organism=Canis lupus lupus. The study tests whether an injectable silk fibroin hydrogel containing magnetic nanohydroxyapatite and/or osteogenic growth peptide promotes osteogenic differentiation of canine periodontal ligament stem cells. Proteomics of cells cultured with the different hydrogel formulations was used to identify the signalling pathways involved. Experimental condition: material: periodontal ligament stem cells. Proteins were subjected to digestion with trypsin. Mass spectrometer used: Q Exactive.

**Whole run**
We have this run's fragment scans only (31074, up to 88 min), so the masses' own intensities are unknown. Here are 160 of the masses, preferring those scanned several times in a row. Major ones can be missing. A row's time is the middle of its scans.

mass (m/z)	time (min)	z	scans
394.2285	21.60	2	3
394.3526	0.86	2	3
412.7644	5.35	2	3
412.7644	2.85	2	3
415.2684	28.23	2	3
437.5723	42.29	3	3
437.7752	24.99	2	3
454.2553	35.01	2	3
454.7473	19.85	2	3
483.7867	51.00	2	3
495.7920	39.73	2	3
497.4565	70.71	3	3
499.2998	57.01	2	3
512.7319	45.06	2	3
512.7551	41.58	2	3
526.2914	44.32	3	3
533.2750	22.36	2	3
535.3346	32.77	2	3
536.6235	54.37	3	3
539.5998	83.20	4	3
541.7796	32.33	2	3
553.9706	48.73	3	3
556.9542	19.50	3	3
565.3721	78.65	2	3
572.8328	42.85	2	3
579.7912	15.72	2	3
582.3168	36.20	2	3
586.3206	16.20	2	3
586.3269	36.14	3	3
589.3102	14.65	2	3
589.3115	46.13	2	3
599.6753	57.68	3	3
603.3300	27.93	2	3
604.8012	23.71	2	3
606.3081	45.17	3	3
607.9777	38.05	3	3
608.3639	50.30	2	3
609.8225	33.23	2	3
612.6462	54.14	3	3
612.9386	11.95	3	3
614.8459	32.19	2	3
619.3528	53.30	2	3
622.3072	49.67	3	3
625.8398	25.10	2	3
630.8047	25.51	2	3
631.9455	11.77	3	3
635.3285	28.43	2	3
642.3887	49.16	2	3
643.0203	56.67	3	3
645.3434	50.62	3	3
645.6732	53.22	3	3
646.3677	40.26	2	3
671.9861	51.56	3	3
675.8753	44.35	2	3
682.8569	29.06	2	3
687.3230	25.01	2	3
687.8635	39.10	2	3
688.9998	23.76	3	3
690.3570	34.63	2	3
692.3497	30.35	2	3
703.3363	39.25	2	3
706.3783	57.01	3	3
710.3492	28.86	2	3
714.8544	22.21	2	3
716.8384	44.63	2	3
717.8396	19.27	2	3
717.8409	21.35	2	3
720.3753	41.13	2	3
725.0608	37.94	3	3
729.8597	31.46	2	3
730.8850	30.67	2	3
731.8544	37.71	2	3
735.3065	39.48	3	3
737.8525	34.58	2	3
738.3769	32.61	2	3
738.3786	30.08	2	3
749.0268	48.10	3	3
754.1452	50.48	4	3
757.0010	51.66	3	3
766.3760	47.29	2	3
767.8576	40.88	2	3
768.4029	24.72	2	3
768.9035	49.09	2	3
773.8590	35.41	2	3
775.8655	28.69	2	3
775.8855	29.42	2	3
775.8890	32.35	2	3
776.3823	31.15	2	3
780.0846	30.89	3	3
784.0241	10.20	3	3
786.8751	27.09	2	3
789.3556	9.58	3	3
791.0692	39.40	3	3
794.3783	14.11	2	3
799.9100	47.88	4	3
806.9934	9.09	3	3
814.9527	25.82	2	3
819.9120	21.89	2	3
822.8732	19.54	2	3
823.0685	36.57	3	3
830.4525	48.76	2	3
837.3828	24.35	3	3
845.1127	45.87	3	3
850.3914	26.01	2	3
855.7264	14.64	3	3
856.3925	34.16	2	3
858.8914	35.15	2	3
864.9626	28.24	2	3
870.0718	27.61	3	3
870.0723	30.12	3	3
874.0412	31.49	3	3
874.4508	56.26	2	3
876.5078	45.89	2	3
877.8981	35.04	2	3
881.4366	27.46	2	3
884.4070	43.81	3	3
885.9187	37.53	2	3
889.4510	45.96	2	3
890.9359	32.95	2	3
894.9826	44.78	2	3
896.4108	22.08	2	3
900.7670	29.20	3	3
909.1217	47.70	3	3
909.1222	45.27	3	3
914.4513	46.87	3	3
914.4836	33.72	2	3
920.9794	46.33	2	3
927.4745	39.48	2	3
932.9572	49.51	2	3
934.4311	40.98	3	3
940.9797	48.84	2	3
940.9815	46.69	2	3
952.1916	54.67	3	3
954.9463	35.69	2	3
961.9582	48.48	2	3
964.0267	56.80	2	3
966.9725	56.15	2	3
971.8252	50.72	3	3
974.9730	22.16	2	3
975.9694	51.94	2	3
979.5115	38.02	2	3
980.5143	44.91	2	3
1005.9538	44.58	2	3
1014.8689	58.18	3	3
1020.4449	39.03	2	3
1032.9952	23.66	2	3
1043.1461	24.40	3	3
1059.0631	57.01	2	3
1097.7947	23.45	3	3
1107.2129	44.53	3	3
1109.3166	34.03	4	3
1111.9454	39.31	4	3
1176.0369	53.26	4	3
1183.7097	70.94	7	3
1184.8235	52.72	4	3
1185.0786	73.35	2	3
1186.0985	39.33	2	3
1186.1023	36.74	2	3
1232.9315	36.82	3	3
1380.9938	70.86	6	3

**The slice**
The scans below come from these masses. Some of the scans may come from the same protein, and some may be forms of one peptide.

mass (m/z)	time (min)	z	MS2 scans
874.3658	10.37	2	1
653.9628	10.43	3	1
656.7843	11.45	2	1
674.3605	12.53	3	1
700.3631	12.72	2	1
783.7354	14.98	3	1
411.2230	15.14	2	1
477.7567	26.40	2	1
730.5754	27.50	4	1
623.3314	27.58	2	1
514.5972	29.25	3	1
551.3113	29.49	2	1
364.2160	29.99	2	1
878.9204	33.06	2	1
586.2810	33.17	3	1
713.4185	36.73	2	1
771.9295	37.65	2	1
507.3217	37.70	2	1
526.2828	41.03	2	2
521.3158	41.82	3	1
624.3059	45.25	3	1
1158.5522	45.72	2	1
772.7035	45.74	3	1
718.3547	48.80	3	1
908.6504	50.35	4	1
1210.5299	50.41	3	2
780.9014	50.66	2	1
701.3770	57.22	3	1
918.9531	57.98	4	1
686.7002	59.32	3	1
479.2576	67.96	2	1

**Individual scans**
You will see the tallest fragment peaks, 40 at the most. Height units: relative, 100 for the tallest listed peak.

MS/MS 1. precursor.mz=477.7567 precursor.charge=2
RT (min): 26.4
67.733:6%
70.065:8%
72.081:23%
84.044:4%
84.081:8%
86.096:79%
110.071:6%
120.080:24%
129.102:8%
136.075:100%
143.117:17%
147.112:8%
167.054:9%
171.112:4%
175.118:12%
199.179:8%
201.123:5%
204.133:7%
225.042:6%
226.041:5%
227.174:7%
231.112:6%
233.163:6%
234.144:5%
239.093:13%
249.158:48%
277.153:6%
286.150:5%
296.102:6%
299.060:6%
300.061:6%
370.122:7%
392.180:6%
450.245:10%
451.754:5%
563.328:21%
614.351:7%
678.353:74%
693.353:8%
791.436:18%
Ion assignments:
imm Y 136.075
imm L/I 86.096
y5 678.353
a2 249.158
imm F 120.080
y4 563.328
y6 791.436
y1 175.118
y3 450.245
b3 392.180
b2 277.153
y2-NH3 286.150
imm Q-NH3 84.044
Rank 1: YLDLFQR (99%)

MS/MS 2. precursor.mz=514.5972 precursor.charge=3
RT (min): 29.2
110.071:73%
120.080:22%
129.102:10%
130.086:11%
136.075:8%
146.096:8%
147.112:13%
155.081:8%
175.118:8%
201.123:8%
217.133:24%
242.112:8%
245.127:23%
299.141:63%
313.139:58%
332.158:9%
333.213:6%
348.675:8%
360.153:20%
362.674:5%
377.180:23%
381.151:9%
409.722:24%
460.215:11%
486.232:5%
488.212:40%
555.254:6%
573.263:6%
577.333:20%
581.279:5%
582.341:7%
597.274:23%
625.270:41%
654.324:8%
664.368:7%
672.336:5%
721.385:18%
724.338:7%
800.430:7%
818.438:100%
Ion assignments: none
Rank 1: unknown

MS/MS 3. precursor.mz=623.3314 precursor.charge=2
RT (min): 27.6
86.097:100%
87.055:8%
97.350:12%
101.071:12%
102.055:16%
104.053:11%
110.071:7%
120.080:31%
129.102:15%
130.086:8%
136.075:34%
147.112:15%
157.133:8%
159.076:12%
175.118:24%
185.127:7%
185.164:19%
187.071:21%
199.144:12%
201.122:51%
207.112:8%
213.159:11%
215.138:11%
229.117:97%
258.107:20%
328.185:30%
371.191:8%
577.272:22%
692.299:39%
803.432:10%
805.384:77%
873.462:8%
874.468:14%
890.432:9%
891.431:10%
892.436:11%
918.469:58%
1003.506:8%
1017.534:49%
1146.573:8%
Ion assignments:
imm L/I 86.097
b2 229.117
y6 805.384
y7 918.469
a2 201.122
y8 1017.534
y5 692.299
b3 328.185
y1 175.118
y4 577.272
internal VI-CO 185.164
imm E 102.055
internal VI 213.159
y9 1146.573
Rank 1: VEVILDC(cam)LER (99%)

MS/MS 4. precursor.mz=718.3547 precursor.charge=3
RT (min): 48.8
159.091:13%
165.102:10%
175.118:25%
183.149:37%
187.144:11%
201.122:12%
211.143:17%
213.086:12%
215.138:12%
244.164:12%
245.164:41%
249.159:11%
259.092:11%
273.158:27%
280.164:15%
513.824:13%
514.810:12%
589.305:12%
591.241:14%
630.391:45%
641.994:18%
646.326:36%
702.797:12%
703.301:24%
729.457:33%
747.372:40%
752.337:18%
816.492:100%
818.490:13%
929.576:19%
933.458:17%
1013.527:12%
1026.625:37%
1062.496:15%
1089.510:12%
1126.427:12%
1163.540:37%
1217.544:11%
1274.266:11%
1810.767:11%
Ion assignments: none
Rank 1: none found

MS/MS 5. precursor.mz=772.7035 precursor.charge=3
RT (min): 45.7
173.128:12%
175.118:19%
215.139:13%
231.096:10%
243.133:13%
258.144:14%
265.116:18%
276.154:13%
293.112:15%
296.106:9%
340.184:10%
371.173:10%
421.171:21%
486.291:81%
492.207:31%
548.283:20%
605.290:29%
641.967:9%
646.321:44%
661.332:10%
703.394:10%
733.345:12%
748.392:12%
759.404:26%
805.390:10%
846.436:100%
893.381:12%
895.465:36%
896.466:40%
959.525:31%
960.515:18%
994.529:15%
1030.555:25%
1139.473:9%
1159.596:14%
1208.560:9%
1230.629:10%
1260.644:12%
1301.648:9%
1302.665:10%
Ion assignments:
y7 846.436
y4 486.291
y5 646.321
y8 959.525
b4 492.207
b5 605.290
y6 759.404
y9 1030.555
b3 421.171
a2 265.116
b2 293.112
y2-H2O 258.144
y10 1159.596
internal IE-CO 215.139
y2 276.154
internal IE 243.133
b6 733.345
y11 1260.644
b7 893.381
internal PIE 340.184
internal LC(cam)P 371.173
internal TE 231.096
b9-H2O 1139.473
Rank 1: YEQAIQC(cam)YTEAISLC(cam)PIEK (99%)

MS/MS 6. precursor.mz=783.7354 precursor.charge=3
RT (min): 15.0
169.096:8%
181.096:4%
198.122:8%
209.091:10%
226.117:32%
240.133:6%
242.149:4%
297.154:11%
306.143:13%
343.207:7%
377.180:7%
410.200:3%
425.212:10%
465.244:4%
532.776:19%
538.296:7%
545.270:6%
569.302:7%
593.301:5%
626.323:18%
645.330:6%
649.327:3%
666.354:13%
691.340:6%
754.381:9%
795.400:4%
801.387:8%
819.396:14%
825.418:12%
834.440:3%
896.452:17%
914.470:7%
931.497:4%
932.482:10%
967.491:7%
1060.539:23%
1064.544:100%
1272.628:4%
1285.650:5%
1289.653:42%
Ion assignments:
y11 1064.544
y13 1289.653
internal QP 226.117
b10 1060.539
y11^2 532.776
y6 626.323
y9 896.452
b8 819.396
b3-H2O 306.143
internal PAQQLQ 666.354
y8 825.418
internal PAQ 297.154
b9 932.482
b2-H2O 209.091
internal PAQQ 425.212
y7 754.381
internal PA 169.096
b8-H2O 801.387
internal QP-CO 198.122
internal PAQQL 538.296
y10 967.491
y5 569.302
b4-H2O 377.180
y3 343.207
b9-H2O 914.470
b7 691.340
b6-H2O 545.270
y13^2 645.330
internal APA 240.133
b12 1285.650
internal PAPAQQ 593.301
internal QL 242.149
internal PAPAQ 465.244
y13-NH3 1272.628
Rank 1: EPPAPAQQLQPQPAAAQGPEPAR (99%)

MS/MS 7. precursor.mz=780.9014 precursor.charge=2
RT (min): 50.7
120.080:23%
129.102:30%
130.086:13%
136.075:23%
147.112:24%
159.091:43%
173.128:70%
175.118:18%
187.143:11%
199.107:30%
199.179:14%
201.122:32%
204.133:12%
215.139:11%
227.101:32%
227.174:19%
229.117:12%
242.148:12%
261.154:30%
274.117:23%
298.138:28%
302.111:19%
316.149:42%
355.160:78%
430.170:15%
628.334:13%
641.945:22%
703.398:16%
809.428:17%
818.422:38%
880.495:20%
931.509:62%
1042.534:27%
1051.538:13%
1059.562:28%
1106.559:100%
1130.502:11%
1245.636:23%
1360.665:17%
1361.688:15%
Ion assignments:
a2 173.128
y8 931.509
imm W 159.091
b3 316.149
y7 818.422
b2 201.122
y1-H2O 129.102
y2 261.154
b3-H2O 298.138
y9 1059.562
y9-NH3 1042.534
y1 147.112
y10 1245.636
internal DW-CO 274.117
internal LL 227.174
internal DW 302.111
y11 1360.665
y6 703.398
internal DWQ 430.170
internal LL-CO 199.179
y1-NH3 130.086
internal LD 229.117
internal QL 242.148
Rank 1: SLDWQLDTDLLNK (99%)

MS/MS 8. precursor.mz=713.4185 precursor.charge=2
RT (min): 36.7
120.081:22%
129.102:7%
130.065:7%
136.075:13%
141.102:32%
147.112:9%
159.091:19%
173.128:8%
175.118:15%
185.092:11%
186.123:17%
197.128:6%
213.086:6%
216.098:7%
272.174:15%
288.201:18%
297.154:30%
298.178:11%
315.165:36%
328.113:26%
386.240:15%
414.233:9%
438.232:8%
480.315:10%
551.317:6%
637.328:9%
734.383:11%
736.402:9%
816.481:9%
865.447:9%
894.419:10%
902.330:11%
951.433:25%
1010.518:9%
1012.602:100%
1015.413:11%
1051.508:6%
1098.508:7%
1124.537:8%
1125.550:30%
Ion assignments:
y10 1012.602
b3 315.165
b3-H2O 297.154
a4 386.240
internal PVVAL 480.315
b4 414.233
y1 147.112
y8 816.481
a2 173.128
y1-H2O 129.102
Rank 1: VTNVPVVALLGSEK (90%)

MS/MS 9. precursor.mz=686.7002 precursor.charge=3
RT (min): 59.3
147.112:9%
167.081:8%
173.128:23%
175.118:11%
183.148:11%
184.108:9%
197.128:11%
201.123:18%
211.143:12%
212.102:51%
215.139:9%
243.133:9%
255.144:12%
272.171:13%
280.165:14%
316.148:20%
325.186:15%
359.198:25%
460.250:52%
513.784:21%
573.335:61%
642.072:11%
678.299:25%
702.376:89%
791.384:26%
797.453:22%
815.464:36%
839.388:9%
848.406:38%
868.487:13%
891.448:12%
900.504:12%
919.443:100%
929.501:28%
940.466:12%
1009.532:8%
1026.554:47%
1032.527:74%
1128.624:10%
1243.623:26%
Ion assignments:
b9 919.443
y6 702.376
b10 1032.527
y5 573.335
y4 460.250
internal PN 212.102
y9 1026.554
b8 848.406
y7 815.464
y8 929.501
b7 791.384
b12 1243.623
b6 678.299
y7-H2O 797.453
y9^2 513.784
internal LPN 325.186
y2 272.171
a9 891.448
internal LP 211.143
y2-NH3 255.144
internal LP-CO 183.148
internal LT-H2O 197.128
y1 175.118
internal PN-CO 184.108
internal IE 243.133
internal LT 215.139
y9-NH3 1009.532
Rank 1: C(pyrocam)AVLNHLGALPNIELTSPR (70%)

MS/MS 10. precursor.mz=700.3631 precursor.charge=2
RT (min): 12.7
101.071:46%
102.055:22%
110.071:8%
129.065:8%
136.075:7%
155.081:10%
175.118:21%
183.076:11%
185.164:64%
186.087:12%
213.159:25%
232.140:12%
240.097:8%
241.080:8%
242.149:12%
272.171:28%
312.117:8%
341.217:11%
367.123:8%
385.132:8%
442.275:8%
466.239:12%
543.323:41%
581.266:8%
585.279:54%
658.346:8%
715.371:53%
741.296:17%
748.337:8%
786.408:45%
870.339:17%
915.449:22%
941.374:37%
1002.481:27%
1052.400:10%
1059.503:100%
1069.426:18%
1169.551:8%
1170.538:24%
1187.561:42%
Ion assignments:
y11 1059.503
a2 185.164
y12-H2O^2 585.279
y7 715.371
imm Q 101.071
y8 786.408
y12 1187.561
y5 543.323
y2 272.171
y10 1002.481
b2 213.159
y12-NH3 1170.538
y9 915.449
imm E 102.055
y1 175.118
internal IQ 242.149
internal QG 186.087
b3 341.217
y4 442.275
y6 658.346
internal AG 129.065
y12-H2O 1169.551
Rank 1: VIQGSEAGDTGLPR (99%)
Probably co-isolated: EAEETQNNLQAEC(cam)DQYR/3 at m/z 699.96, with y3 466.239, y4 581.266, y5 741.296, y6 870.339, y7 941.374, y8 1069.426

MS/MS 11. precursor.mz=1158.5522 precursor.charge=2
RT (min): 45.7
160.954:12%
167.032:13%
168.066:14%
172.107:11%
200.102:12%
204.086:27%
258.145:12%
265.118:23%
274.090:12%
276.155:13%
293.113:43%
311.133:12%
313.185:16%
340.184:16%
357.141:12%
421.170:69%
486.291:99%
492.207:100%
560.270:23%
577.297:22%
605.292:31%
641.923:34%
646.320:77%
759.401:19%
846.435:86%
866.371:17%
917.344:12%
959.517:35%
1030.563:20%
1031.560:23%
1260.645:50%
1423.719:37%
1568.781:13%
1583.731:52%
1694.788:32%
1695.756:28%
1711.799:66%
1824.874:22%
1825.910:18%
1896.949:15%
The same neutral mass as scan 5, at another charge and at about the same time. Recurring here: that scan's y2, y4, y5, y6, y7, y8, y9 and y11.
Ion assignments:
b4 492.207
y4 486.291
y7 846.435
y5 646.320
b3 421.170
y14 1711.799
y13 1583.731
y11 1260.645
b2 293.113
y12 1423.719
y8 959.517
y14-NH3 1694.788
b5 605.292
y9 isotope 1031.560
a2 265.118
a5 577.297
y15 1824.874
y9 1030.563
y6 759.401
internal PIE 340.184
internal QAI 313.185
y2 276.155
internal QA 200.102
y2-H2O 258.145
internal QA-CO 172.107
Rank 1: YEQAIQC(cam)YTEAISLC(cam)PIEK (99%)

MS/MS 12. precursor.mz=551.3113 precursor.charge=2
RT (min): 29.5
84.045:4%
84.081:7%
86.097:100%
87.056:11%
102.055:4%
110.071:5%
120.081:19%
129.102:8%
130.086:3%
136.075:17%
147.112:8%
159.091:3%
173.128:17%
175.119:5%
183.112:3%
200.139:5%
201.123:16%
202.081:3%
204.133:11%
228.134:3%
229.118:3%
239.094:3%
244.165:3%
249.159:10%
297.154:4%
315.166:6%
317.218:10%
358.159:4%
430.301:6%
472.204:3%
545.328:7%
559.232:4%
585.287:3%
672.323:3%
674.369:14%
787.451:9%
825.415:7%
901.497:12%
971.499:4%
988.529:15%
Ion assignments:
imm L/I 86.097
a2 173.128
b2 201.123
y9 988.529
y6 674.369
y8 901.497
y2 204.133
imm N 87.056
y3 317.218
y7 787.451
y1-H2O 129.102
y1 147.112
imm K-NH3 84.081
y5 545.328
b3 315.166
y4 430.301
internal NL-CO 200.139
internal LED 358.159
imm E-H2O 84.045
b3-H2O 297.154
imm E 102.055
y9-NH3 971.499
b2-H2O 183.112
internal DI 229.118
internal NL 228.134
y1-NH3 130.086
b6 672.323
internal NLED 472.204
internal SN 202.081
Rank 1: LSNLEDILGK (99%)

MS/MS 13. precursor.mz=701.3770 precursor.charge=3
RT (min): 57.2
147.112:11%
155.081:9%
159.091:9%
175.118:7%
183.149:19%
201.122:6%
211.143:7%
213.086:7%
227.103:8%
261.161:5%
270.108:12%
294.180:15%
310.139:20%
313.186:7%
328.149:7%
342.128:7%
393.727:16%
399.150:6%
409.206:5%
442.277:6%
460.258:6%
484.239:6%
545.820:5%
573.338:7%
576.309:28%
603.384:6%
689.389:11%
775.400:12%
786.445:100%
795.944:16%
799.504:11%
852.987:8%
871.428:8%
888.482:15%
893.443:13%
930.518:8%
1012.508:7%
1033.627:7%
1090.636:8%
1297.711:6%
Ion assignments:
y14^2 795.944
y2 294.180
b3 270.108
y1 147.112
y7 799.504
b2 155.081
imm W 159.091
y10 1090.636
internal PDE 342.128
y5 603.384
b4 399.150
y10^2 545.820
Rank 1: GPDELWNSLGPHPVPVIFK (99%)

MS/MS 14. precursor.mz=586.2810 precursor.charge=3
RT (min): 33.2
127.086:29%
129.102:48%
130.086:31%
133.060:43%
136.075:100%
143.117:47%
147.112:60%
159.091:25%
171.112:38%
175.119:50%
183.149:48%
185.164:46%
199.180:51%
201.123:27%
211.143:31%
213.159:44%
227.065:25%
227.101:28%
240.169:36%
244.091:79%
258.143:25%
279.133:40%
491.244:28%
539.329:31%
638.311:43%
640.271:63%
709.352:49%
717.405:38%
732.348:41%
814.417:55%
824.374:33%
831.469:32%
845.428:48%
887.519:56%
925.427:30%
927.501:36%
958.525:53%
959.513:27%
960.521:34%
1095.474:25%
Ion assignments:
y1 147.112
y6 709.352
y1-H2O 129.102
a2 143.117
y5 638.311
b2 171.112
y7 824.374
y1-NH3 130.086
y8 925.427
y4 491.244
y10-H2O 1095.474
internal SLG 258.143
Rank 1: AVLC(cam)SLGMTDAFEQSK (90%)

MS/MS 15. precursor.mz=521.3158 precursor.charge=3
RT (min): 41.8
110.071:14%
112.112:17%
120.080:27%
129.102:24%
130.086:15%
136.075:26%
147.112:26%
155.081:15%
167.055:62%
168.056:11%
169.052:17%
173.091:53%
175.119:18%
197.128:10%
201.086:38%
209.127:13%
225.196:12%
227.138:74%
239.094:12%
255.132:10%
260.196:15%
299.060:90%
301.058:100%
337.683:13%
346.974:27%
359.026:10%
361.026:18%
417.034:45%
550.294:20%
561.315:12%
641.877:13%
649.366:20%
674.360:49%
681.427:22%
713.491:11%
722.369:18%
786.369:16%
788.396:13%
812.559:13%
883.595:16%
Ion assignments:
a2 173.091
b2 201.086
y1 147.112
y1-H2O 129.102
y12^2 681.427
y8 883.595
y2 260.196
y1-NH3 130.086
imm H 110.071
y7 812.559
y6 713.491
Rank 1: AELLDHAVLLQVIK (90%)

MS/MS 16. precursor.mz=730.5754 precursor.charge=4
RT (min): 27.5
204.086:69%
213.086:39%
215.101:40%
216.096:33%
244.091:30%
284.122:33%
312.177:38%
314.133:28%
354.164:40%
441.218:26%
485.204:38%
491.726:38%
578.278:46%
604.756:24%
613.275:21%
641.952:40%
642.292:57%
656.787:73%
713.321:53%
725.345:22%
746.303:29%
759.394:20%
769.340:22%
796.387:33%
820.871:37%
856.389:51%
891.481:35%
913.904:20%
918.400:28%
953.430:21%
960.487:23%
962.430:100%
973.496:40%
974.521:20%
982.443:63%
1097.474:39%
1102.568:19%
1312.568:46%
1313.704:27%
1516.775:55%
Ion assignments:
y17^2 962.430
y11^2 656.787
y8 982.443
y17^3 isotope 642.292
y12^2 713.321
y15^2 856.389
y4 578.278
y11 1312.568
y17^3 641.952
b2 215.101
y9 1097.474
internal PD 213.086
y2 312.177
y8^2 491.726
y14^2 820.871
y6 796.387
b3-H2O 284.122
internal SQ 216.096
internal QD 244.091
b7 746.303
internal SPE 314.133
y3 441.218
y10-NH3^2 604.756
y5 725.345
y17-H2O^2 953.430
y10^2 613.275
y16^2 913.904
Rank 1: VDSPESMFTPDASQLSQDGEAFHEHR as its M+2 isotope (99%)

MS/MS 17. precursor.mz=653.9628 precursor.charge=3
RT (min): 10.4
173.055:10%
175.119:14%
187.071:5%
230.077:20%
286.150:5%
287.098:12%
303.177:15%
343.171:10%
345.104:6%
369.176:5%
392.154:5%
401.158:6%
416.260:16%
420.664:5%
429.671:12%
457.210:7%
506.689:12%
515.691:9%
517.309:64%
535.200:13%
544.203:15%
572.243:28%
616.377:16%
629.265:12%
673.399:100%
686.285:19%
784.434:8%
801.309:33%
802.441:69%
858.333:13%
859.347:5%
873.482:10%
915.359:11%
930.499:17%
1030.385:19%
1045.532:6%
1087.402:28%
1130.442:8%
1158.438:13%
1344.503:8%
Ion assignments:
y6 673.399
y7 802.441
y4 517.309
b9 801.309
b6 572.243
b13 1087.402
internal DGG 230.077
b12 1030.385
b8 686.285
y9 930.499
y5 616.377
y3 416.260
y2 303.177
b13^2 544.203
y1 175.119
b10 858.333
b14 1158.438
b13-H2O^2 535.200
internal GGDG 287.098
b7 629.265
b12-H2O^2 506.689
b10^2 429.671
b11 915.359
y8 873.482
internal DG 173.055
b3 343.171
b12^2 515.691
b16 1344.503
y7-H2O 784.434
a14 1130.442
b5 457.210
y10 1045.532
b9^2 401.158
internal DGGD 345.104
b10-H2O^2 420.664
b9-H2O^2 392.154
internal AD 187.071
y2-NH3 286.150
Rank 1: RADGGDGGDGGDGAEGVTLQR (99%)

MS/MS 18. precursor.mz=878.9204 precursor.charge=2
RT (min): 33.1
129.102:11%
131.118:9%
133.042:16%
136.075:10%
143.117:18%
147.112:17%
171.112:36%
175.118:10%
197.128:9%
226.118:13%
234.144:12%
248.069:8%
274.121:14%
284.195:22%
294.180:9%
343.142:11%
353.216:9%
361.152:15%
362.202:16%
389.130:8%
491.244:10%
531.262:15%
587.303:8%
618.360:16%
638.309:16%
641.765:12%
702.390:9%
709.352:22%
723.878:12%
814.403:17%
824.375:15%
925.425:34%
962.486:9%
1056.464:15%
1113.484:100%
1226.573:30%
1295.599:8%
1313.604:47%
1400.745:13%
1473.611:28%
The same neutral mass as scan 14, in a different charge state and at about the same time. Shared peaks include that scan's b2, y1, y4, y5, y6, y7 and y8.
Ion assignments:
y10 1113.484
y12 1313.604
b2 171.112
y8 925.425
y11 1226.573
y13 1473.611
b3 284.195
y6 709.352
a2 143.117
b8-H2O 814.403
y1 147.112
imm C(cam) 133.042
y5 638.309
y3 362.202
b5 531.262
y9 1056.464
internal LC(cam)S 361.152
y7 824.375
internal LC(cam) 274.121
y2 234.144
y1-H2O 129.102
internal LC(cam)S-H2O 343.142
y4 491.244
y12-H2O 1295.599
internal C(cam)S 248.069
Rank 1: AVLC(cam)SLGMTDAFEQSK (99%)

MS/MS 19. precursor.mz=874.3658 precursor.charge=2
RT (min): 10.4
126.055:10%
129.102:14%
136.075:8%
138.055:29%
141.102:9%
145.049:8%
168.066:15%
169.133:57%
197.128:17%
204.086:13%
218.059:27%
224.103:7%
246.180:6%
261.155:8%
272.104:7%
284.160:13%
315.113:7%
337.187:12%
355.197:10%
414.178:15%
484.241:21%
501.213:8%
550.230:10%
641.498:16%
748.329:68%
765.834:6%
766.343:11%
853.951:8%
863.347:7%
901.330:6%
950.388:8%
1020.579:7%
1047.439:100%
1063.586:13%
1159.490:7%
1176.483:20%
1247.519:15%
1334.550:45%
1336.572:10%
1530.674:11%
Ion assignments:
y9 1047.439
y6 748.329
internal PV-CO 169.133
y12 1334.550
b2 218.059
internal PVSAE 484.241
y10 1176.483
internal PV 197.128
y11 1247.519
b4 414.178
y1-H2O 129.102
internal PVS 284.160
y14 1530.674
y4 550.230
internal PVSA 355.197
y2 261.155
b5 501.213
y8 950.388
y7 863.347
b3 315.113
y14^2 765.834
Rank 1: GC(cam)PVSAEPSDPTC(cam)ENK (99%)

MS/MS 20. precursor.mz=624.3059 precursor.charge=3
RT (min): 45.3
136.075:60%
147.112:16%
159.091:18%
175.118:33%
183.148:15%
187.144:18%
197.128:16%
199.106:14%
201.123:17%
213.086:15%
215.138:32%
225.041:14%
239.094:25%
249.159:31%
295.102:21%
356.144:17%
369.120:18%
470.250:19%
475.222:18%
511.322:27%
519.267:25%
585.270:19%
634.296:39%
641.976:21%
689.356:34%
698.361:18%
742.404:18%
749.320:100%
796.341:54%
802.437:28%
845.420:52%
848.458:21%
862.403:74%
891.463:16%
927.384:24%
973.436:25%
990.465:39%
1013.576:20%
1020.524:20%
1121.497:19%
Ion assignments:
y6 749.320
y7 862.403
imm Y 136.075
y8 990.465
y5 634.296
y1 175.118
a2 249.159
y4 519.267
y8-NH3 973.436
y9 1121.497
internal SL 201.123
Rank 1: LYTATSLMQIDDNVMR (90%)

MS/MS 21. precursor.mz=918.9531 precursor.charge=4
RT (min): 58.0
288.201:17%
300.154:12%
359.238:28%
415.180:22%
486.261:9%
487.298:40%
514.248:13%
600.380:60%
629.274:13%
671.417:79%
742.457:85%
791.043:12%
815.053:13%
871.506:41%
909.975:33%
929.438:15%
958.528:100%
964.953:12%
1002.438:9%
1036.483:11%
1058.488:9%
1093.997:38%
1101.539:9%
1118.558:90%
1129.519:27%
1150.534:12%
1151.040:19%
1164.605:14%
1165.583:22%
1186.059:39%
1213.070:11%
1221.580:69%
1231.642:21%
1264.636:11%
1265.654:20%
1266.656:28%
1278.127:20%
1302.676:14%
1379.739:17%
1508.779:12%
Ion assignments:
y9 958.528
y10 1118.558
y7 742.457
y6 671.417
b24^2 1221.580
y5 600.380
y8 871.506
y4 487.298
b23^2 1186.059
b21^2 1093.997
y3 359.238
b4 415.180
y11 1231.642
b25^2 1278.127
b22^2 isotope 1151.040
y2 288.201
y12 1302.676
b5 514.248
b6 629.274
b3 300.154
b22^2 1150.534
b23^3 791.043
b20^2 1036.483
b24-NH3^2 1213.070
y10-NH3 1101.539
Rank 1: LADDVDLEQVANETHGHVGADLAALC(cam)SEAALQAIR (99%)

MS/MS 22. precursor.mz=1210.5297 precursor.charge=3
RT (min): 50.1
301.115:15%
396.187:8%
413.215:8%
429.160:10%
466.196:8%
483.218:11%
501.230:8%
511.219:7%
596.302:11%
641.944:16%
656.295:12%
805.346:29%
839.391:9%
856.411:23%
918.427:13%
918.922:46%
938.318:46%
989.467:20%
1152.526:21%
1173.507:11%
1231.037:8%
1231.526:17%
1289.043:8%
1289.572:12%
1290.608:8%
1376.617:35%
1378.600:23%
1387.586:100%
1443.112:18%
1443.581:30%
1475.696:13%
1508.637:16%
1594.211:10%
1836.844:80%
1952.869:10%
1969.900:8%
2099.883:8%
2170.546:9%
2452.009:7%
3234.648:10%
Ion assignments:
y23^2 1387.586
y15 1836.844
y15^2 918.922
y11 1376.617
y6 805.346
b8 856.411
y9 1152.526
y8 989.467
y24-NH3^2 1443.112
y25^2 1508.637
internal DQG 301.115
y7 918.427
y12 1475.696
y10 1289.572
y19^2 1173.507
b6-H2O 596.302
b5-H2O 483.218
internal PTDD 429.160
b8-NH3 839.391
b5 501.230
internal QGLN 413.215
y20^2 1231.037
Rank 1: TVDQGLNQPTDDSC(cam)FDPYTVSHYAIGEEWER (90%)

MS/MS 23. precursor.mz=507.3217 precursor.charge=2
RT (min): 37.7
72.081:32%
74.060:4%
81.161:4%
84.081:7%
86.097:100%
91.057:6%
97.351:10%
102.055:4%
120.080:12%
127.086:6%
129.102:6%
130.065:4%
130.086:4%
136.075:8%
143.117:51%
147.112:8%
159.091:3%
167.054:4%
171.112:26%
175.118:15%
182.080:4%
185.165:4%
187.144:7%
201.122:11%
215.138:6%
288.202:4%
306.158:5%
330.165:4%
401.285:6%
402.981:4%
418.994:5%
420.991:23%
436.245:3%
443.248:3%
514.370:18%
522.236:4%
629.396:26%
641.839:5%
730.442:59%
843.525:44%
Ion assignments:
imm L/I 86.097
y6 730.442
a2 143.117
y7 843.525
imm V 72.081
b2 171.112
y5 629.396
y4 514.370
y1 175.118
internal IT-CO 187.144
y3 401.285
internal IT 215.138
y2 288.202
imm T 74.060
internal ITD 330.165
internal ITDI 443.248
Rank 1: AVITDILLR (99%)

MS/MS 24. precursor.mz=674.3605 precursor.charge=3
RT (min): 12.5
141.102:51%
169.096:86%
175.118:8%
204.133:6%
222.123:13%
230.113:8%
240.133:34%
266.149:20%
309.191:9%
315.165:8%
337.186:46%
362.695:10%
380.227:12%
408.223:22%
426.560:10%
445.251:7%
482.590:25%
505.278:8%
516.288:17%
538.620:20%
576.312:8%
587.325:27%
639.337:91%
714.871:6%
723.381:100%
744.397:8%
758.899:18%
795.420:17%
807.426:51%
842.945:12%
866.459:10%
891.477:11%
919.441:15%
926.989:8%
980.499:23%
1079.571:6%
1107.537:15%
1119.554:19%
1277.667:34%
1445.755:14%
Ion assignments:
y16^2 723.381
y14^2 639.337
b2 169.096
a2 141.102
y18^2 807.426
b4 337.186
y14 1277.667
b3 240.133
y7 587.325
y11 980.499
b5 408.223
internal PAP 266.149
y17^2 758.899
y6 516.288
y9 795.420
y16 1445.755
b3-H2O 222.123
a5 380.227
y19^2 842.945
y20^2 891.477
y8^2 362.695
y10 866.459
a4 309.191
internal TVN 315.165
y21^2 926.989
b7 576.312
y1 175.118
b6 505.278
b9 744.397
y5 445.251
y16-NH3^2 714.871
y12 1079.571
Rank 1: APAPAPAPAPTVNAAHAAAGAAR (99%)

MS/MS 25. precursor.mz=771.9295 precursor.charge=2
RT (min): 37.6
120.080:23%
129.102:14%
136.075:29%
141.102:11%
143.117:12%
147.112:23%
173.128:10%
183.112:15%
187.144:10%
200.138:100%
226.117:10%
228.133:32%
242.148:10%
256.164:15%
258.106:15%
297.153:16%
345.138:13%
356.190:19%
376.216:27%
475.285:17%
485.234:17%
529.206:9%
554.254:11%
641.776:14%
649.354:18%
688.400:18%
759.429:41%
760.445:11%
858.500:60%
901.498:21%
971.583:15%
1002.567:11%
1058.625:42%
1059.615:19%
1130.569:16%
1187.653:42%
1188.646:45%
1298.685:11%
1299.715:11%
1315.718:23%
Ion assignments:
a2 200.138
y9 858.500
y12 isotope 1188.646
y11 1058.625
y12 1187.653
y8 759.429
b2 228.133
y4 376.216
y13 1315.718
y1 147.112
b3 356.190
y7 688.400
y13-H2O^2 649.354
y5 475.285
b4 485.234
internal QE 258.106
y10 971.583
y1-H2O 129.102
internal QES 345.138
y13-NH3 1298.685
b5-H2O 554.254
internal IQ 242.148
Rank 1: NIQESIVANVVSAAK (99%)

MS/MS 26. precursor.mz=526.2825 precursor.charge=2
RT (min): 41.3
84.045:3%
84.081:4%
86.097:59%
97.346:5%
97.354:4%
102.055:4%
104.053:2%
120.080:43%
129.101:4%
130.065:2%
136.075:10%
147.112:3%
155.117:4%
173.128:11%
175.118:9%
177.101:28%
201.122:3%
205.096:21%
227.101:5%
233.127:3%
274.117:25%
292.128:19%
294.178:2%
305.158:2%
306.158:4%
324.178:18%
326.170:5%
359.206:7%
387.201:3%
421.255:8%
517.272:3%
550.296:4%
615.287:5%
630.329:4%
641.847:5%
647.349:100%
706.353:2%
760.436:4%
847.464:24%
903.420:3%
Ion assignments:
y5 647.349
imm L/I 86.097
imm F 120.080
a2 177.101
b3-H2O 274.117
y7 847.464
b2 205.096
b3 292.128
y5^2 324.178
internal SI-CO 173.128
y1 175.118
y3 421.255
internal PEV 326.170
internal PE 227.101
y6 760.436
y4 550.296
imm E 102.055
imm E-H2O 84.045
internal SI 201.122
b4-H2O 387.201
parent-H2O^2 517.272
y2-NH3 305.158
Rank 1: GFSIPEVFR (99%)

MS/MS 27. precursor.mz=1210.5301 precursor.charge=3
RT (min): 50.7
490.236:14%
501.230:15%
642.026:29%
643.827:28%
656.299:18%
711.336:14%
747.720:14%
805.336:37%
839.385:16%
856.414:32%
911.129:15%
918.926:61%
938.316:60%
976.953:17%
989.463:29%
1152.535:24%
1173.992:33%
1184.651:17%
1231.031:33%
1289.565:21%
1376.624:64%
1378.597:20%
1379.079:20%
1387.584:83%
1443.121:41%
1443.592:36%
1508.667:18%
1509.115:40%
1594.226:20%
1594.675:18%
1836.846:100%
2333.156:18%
The same precursor as scan 22. Shared peaks include that scan's y9, y10, y11, y15, y15^2, y20^2, y23^2 and y25^2.
Ion assignments:
y15 1836.846
y23^2 1387.584
y11 1376.624
y15^2 918.926
y24-NH3^2 1443.121
y6 805.336
y20^2 1231.031
b8 856.414
y8 989.463
y9 1152.535
y10 1289.565
y23-H2O^2 1378.597
y23-NH3^2 1379.079
y25^2 1508.667
b8-NH3 839.385
b5 501.230
b7-NH3 711.336
y3 490.236
Rank 1: TVDQGLNQPTDDSC(cam)FDPYTVSHYAIGEEWER (90%)

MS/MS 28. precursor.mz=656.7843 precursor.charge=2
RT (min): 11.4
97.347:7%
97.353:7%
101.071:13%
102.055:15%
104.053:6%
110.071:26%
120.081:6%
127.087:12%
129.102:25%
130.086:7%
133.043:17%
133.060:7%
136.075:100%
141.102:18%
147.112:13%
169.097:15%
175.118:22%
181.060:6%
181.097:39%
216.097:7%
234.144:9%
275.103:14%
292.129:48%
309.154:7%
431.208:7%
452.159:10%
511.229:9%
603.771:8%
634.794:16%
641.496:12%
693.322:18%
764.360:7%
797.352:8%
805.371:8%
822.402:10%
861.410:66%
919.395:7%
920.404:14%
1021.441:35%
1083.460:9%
Ion assignments:
imm Y 136.075
y8 861.410
b2 292.129
y9 1021.441
y1-H2O 129.102
internal PA-CO 141.102
y6 693.322
imm C(cam) 133.043
internal PA 169.097
imm E 102.055
b2-NH3 275.103
y1 147.112
imm Q 101.071
b3 452.159
y2 234.144
y9^2 511.229
y8^2 431.208
y1-NH3 130.086
y7 764.360
Rank 1: YQC(cam)PAGC(cam)LESK (99%)

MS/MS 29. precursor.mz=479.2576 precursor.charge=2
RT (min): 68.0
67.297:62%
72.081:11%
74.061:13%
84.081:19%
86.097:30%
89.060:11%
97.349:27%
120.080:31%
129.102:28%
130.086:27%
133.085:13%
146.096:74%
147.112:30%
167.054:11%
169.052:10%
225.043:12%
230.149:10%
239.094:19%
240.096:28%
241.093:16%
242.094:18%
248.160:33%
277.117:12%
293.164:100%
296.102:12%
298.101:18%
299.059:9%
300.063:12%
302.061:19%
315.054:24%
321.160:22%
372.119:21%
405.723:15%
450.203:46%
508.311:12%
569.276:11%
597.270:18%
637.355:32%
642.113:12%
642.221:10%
Ion assignments:
a2 293.164
a1 146.096
b3 450.203
y2 248.160
y5 637.355
imm F 120.080
y1 147.112
imm L/I 86.097
y1-H2O 129.102
y1-NH3 130.086
b2 321.160
imm K-NH3 84.081
b4 597.270
imm T 74.061
internal FE 277.117
y4 508.311
a4 569.276
y2-H2O 230.149
Rank 1: (+26)-FFEFLTK (90%)

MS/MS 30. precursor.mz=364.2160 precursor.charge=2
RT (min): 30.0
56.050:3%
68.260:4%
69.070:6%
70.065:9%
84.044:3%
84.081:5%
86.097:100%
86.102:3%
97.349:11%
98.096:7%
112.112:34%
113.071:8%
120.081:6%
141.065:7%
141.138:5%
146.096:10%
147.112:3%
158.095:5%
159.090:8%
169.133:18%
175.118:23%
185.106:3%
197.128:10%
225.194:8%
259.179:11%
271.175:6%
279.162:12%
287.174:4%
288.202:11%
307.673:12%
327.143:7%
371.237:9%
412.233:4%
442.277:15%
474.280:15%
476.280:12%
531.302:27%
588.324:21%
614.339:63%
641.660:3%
Ion assignments:
y5 531.302
y1 175.118
a2 169.133
y4 474.280
b2 197.128
imm P 70.065
imm K-NH3 84.081
y1-NH3 158.095
Rank 1: VPGKGNR (40%)

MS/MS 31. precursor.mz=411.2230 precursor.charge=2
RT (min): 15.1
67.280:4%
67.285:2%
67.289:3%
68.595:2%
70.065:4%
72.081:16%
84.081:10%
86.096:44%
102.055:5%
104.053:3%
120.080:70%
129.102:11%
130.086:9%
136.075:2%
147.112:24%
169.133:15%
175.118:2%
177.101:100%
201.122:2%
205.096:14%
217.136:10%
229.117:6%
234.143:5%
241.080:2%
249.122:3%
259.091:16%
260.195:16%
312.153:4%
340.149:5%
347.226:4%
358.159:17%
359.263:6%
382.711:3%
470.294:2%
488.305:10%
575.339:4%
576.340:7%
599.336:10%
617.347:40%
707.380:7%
Ion assignments:
a2 177.101
imm F 120.080
imm L/I 86.096
y5 617.347
y1 147.112
internal EEV 358.159
y2 260.195
internal EE 259.091
imm V 72.081
b2 205.096
y1-H2O 129.102
y4 488.305
y5-H2O 599.336
imm K-NH3 84.081
y1-NH3 130.086
y3 359.263
internal EV 229.117
internal EEV-H2O 340.149
imm E 102.055
y6^2 382.711
internal EE-H2O 241.080
y4-H2O 470.294
internal EV-CO 201.122
Rank 1: GFEEVIK (99%)

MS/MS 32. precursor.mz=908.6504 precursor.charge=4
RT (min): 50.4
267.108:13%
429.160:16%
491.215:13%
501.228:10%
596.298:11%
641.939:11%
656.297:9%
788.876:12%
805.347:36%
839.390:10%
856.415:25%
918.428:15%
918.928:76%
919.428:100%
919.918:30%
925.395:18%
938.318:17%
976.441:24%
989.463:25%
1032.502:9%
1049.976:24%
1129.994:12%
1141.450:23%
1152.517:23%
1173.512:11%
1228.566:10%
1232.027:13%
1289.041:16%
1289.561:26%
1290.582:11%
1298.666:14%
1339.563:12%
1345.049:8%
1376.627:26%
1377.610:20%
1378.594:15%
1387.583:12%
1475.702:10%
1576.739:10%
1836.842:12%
Ion assignments:
y15^2 isotope 919.428
y15^2 918.928
y6 805.347
y11 1376.627
y8 989.463
b8 856.415
y17^2 1049.976
y16^2 976.441
y9 1152.517
y23^3 925.395
internal PTDD 429.160
y23-H2O^2 1378.594
y7 918.428
y15 1836.842
y13^2 788.876
y18^2 1129.994
y23^2 1387.583
y19^2 1173.512
b6-H2O 596.298
b8-NH3 839.390
y13 1576.739
b5 501.228
y12 1475.702
Rank 1: TVDQGLNQPTDDSC(cam)FDPYTVSHYAIGEEWER as its M+2 isotope (90%)

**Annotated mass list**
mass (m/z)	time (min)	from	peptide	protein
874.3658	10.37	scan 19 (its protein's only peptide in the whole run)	GC(cam)PVSAEPSDPTC(cam)ENK	HCCS (rests on one peptide)
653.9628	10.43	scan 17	RADGGDGGDGGDGAEGVTLQR	LAT1
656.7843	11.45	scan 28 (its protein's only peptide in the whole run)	YQC(cam)PAGC(cam)LESK	CRISPLD2 (rests on one peptide)
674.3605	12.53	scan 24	APAPAPAPAPTVNAAHAAAGAAR	SYNPO2
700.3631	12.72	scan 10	VIQGSEAGDTGLPR	SYNPO2
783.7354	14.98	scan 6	EPPAPAQQLQPQPAAAQGPEPAR	TMEM165
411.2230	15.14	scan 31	GFEEVIK	Mitochondrial import receptor subunit TOM70 (A0A8C0TLQ3)
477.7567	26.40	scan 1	YLDLFQR	EXTL2
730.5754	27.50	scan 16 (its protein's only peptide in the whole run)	VDSPESMFTPDASQLSQDGEAFHEHR as its M+2 isotope	SUN1 (rests on one peptide)
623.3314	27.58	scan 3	VEVILDC(cam)LER	SYNPO2
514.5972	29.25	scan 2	no label	-
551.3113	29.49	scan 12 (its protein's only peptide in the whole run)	LSNLEDILGK	SUN1 (rests on one peptide)
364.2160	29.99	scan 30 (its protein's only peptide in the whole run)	VPGKGNR (only a guess)	RPRD2, if the peptide is right (rests on one peptide)
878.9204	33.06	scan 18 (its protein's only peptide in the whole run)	AVLC(cam)SLGMTDAFEQSK	SERPINB6 (rests on one peptide)
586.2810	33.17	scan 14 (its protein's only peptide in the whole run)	AVLC(cam)SLGMTDAFEQSK	SERPINB6 (rests on one peptide)
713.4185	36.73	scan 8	VTNVPVVALLGSEK	SYNPO2
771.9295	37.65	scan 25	NIQESIVANVVSAAK	SYNPO2
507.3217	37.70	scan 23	AVITDILLR	AFAP1
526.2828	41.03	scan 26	GFSIPEVFR	Chloride intracellular channel protein (A0A8C0NGT9)
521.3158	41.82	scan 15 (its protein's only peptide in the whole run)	AELLDHAVLLQVIK	Amino acid transporter transmembrane domain-containing protein (A0A8C0PMT2) (rests on one peptide)
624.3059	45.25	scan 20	LYTATSLMQIDDNVMR	ABHD2
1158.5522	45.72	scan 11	YEQAIQC(cam)YTEAISLC(cam)PIEK	Mitochondrial import receptor subunit TOM70 (A0A8C0TLQ3)
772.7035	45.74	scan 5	YEQAIQC(cam)YTEAISLC(cam)PIEK	Mitochondrial import receptor subunit TOM70 (A0A8C0TLQ3)
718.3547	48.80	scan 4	no label	-
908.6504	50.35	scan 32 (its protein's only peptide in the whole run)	TVDQGLNQPTDDSC(cam)FDPYTVSHYAIGEEWER as its M+2 isotope	FN1 (rests on one peptide)
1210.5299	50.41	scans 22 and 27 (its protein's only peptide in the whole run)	TVDQGLNQPTDDSC(cam)FDPYTVSHYAIGEEWER	FN1 (rests on one peptide)
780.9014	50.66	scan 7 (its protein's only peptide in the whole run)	SLDWQLDTDLLNK	PSMD6 (rests on one peptide)
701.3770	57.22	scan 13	GPDELWNSLGPHPVPVIFK	EXTL2
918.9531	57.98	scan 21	LADDVDLEQVANETHGHVGADLAALC(cam)SEAALQAIR	VCP
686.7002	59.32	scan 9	C(pyrocam)AVLNHLGALPNIELTSPR (uncertain)	ABHD2, if the peptide is right
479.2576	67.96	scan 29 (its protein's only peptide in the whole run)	(+26)-FFEFLTK	DDT (rests on one peptide)

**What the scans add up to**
- Scans 1 and 13: 2 peptides of Exostosin-like 2 (EXTL2, A0A8C0PZY2). These scans cover residues 106-124 and 222-228 of its 330 residues.
- Scans 3, 8, 10, 24 and 25: 5 peptides of Synaptopodin-2 (SYNPO2, A0A8I3QWM0). These scans cover residues 210-223, 270-293, 844-866 and 1155-1169 of its 1267 residues.
- Scans 5, 11 and 31: 2 peptides of Mitochondrial import receptor subunit TOM70 (A0A8C0TLQ3). These scans cover residues 187-205 and 521-527 of its 665 residues.
- Scans 12 and 16: 2 peptides of Sad1 and UNC84 domain containing 1 (SUN1, A0A8C0QQ82). These scans cover residues 468-493 and 577-586 of its 928 residues.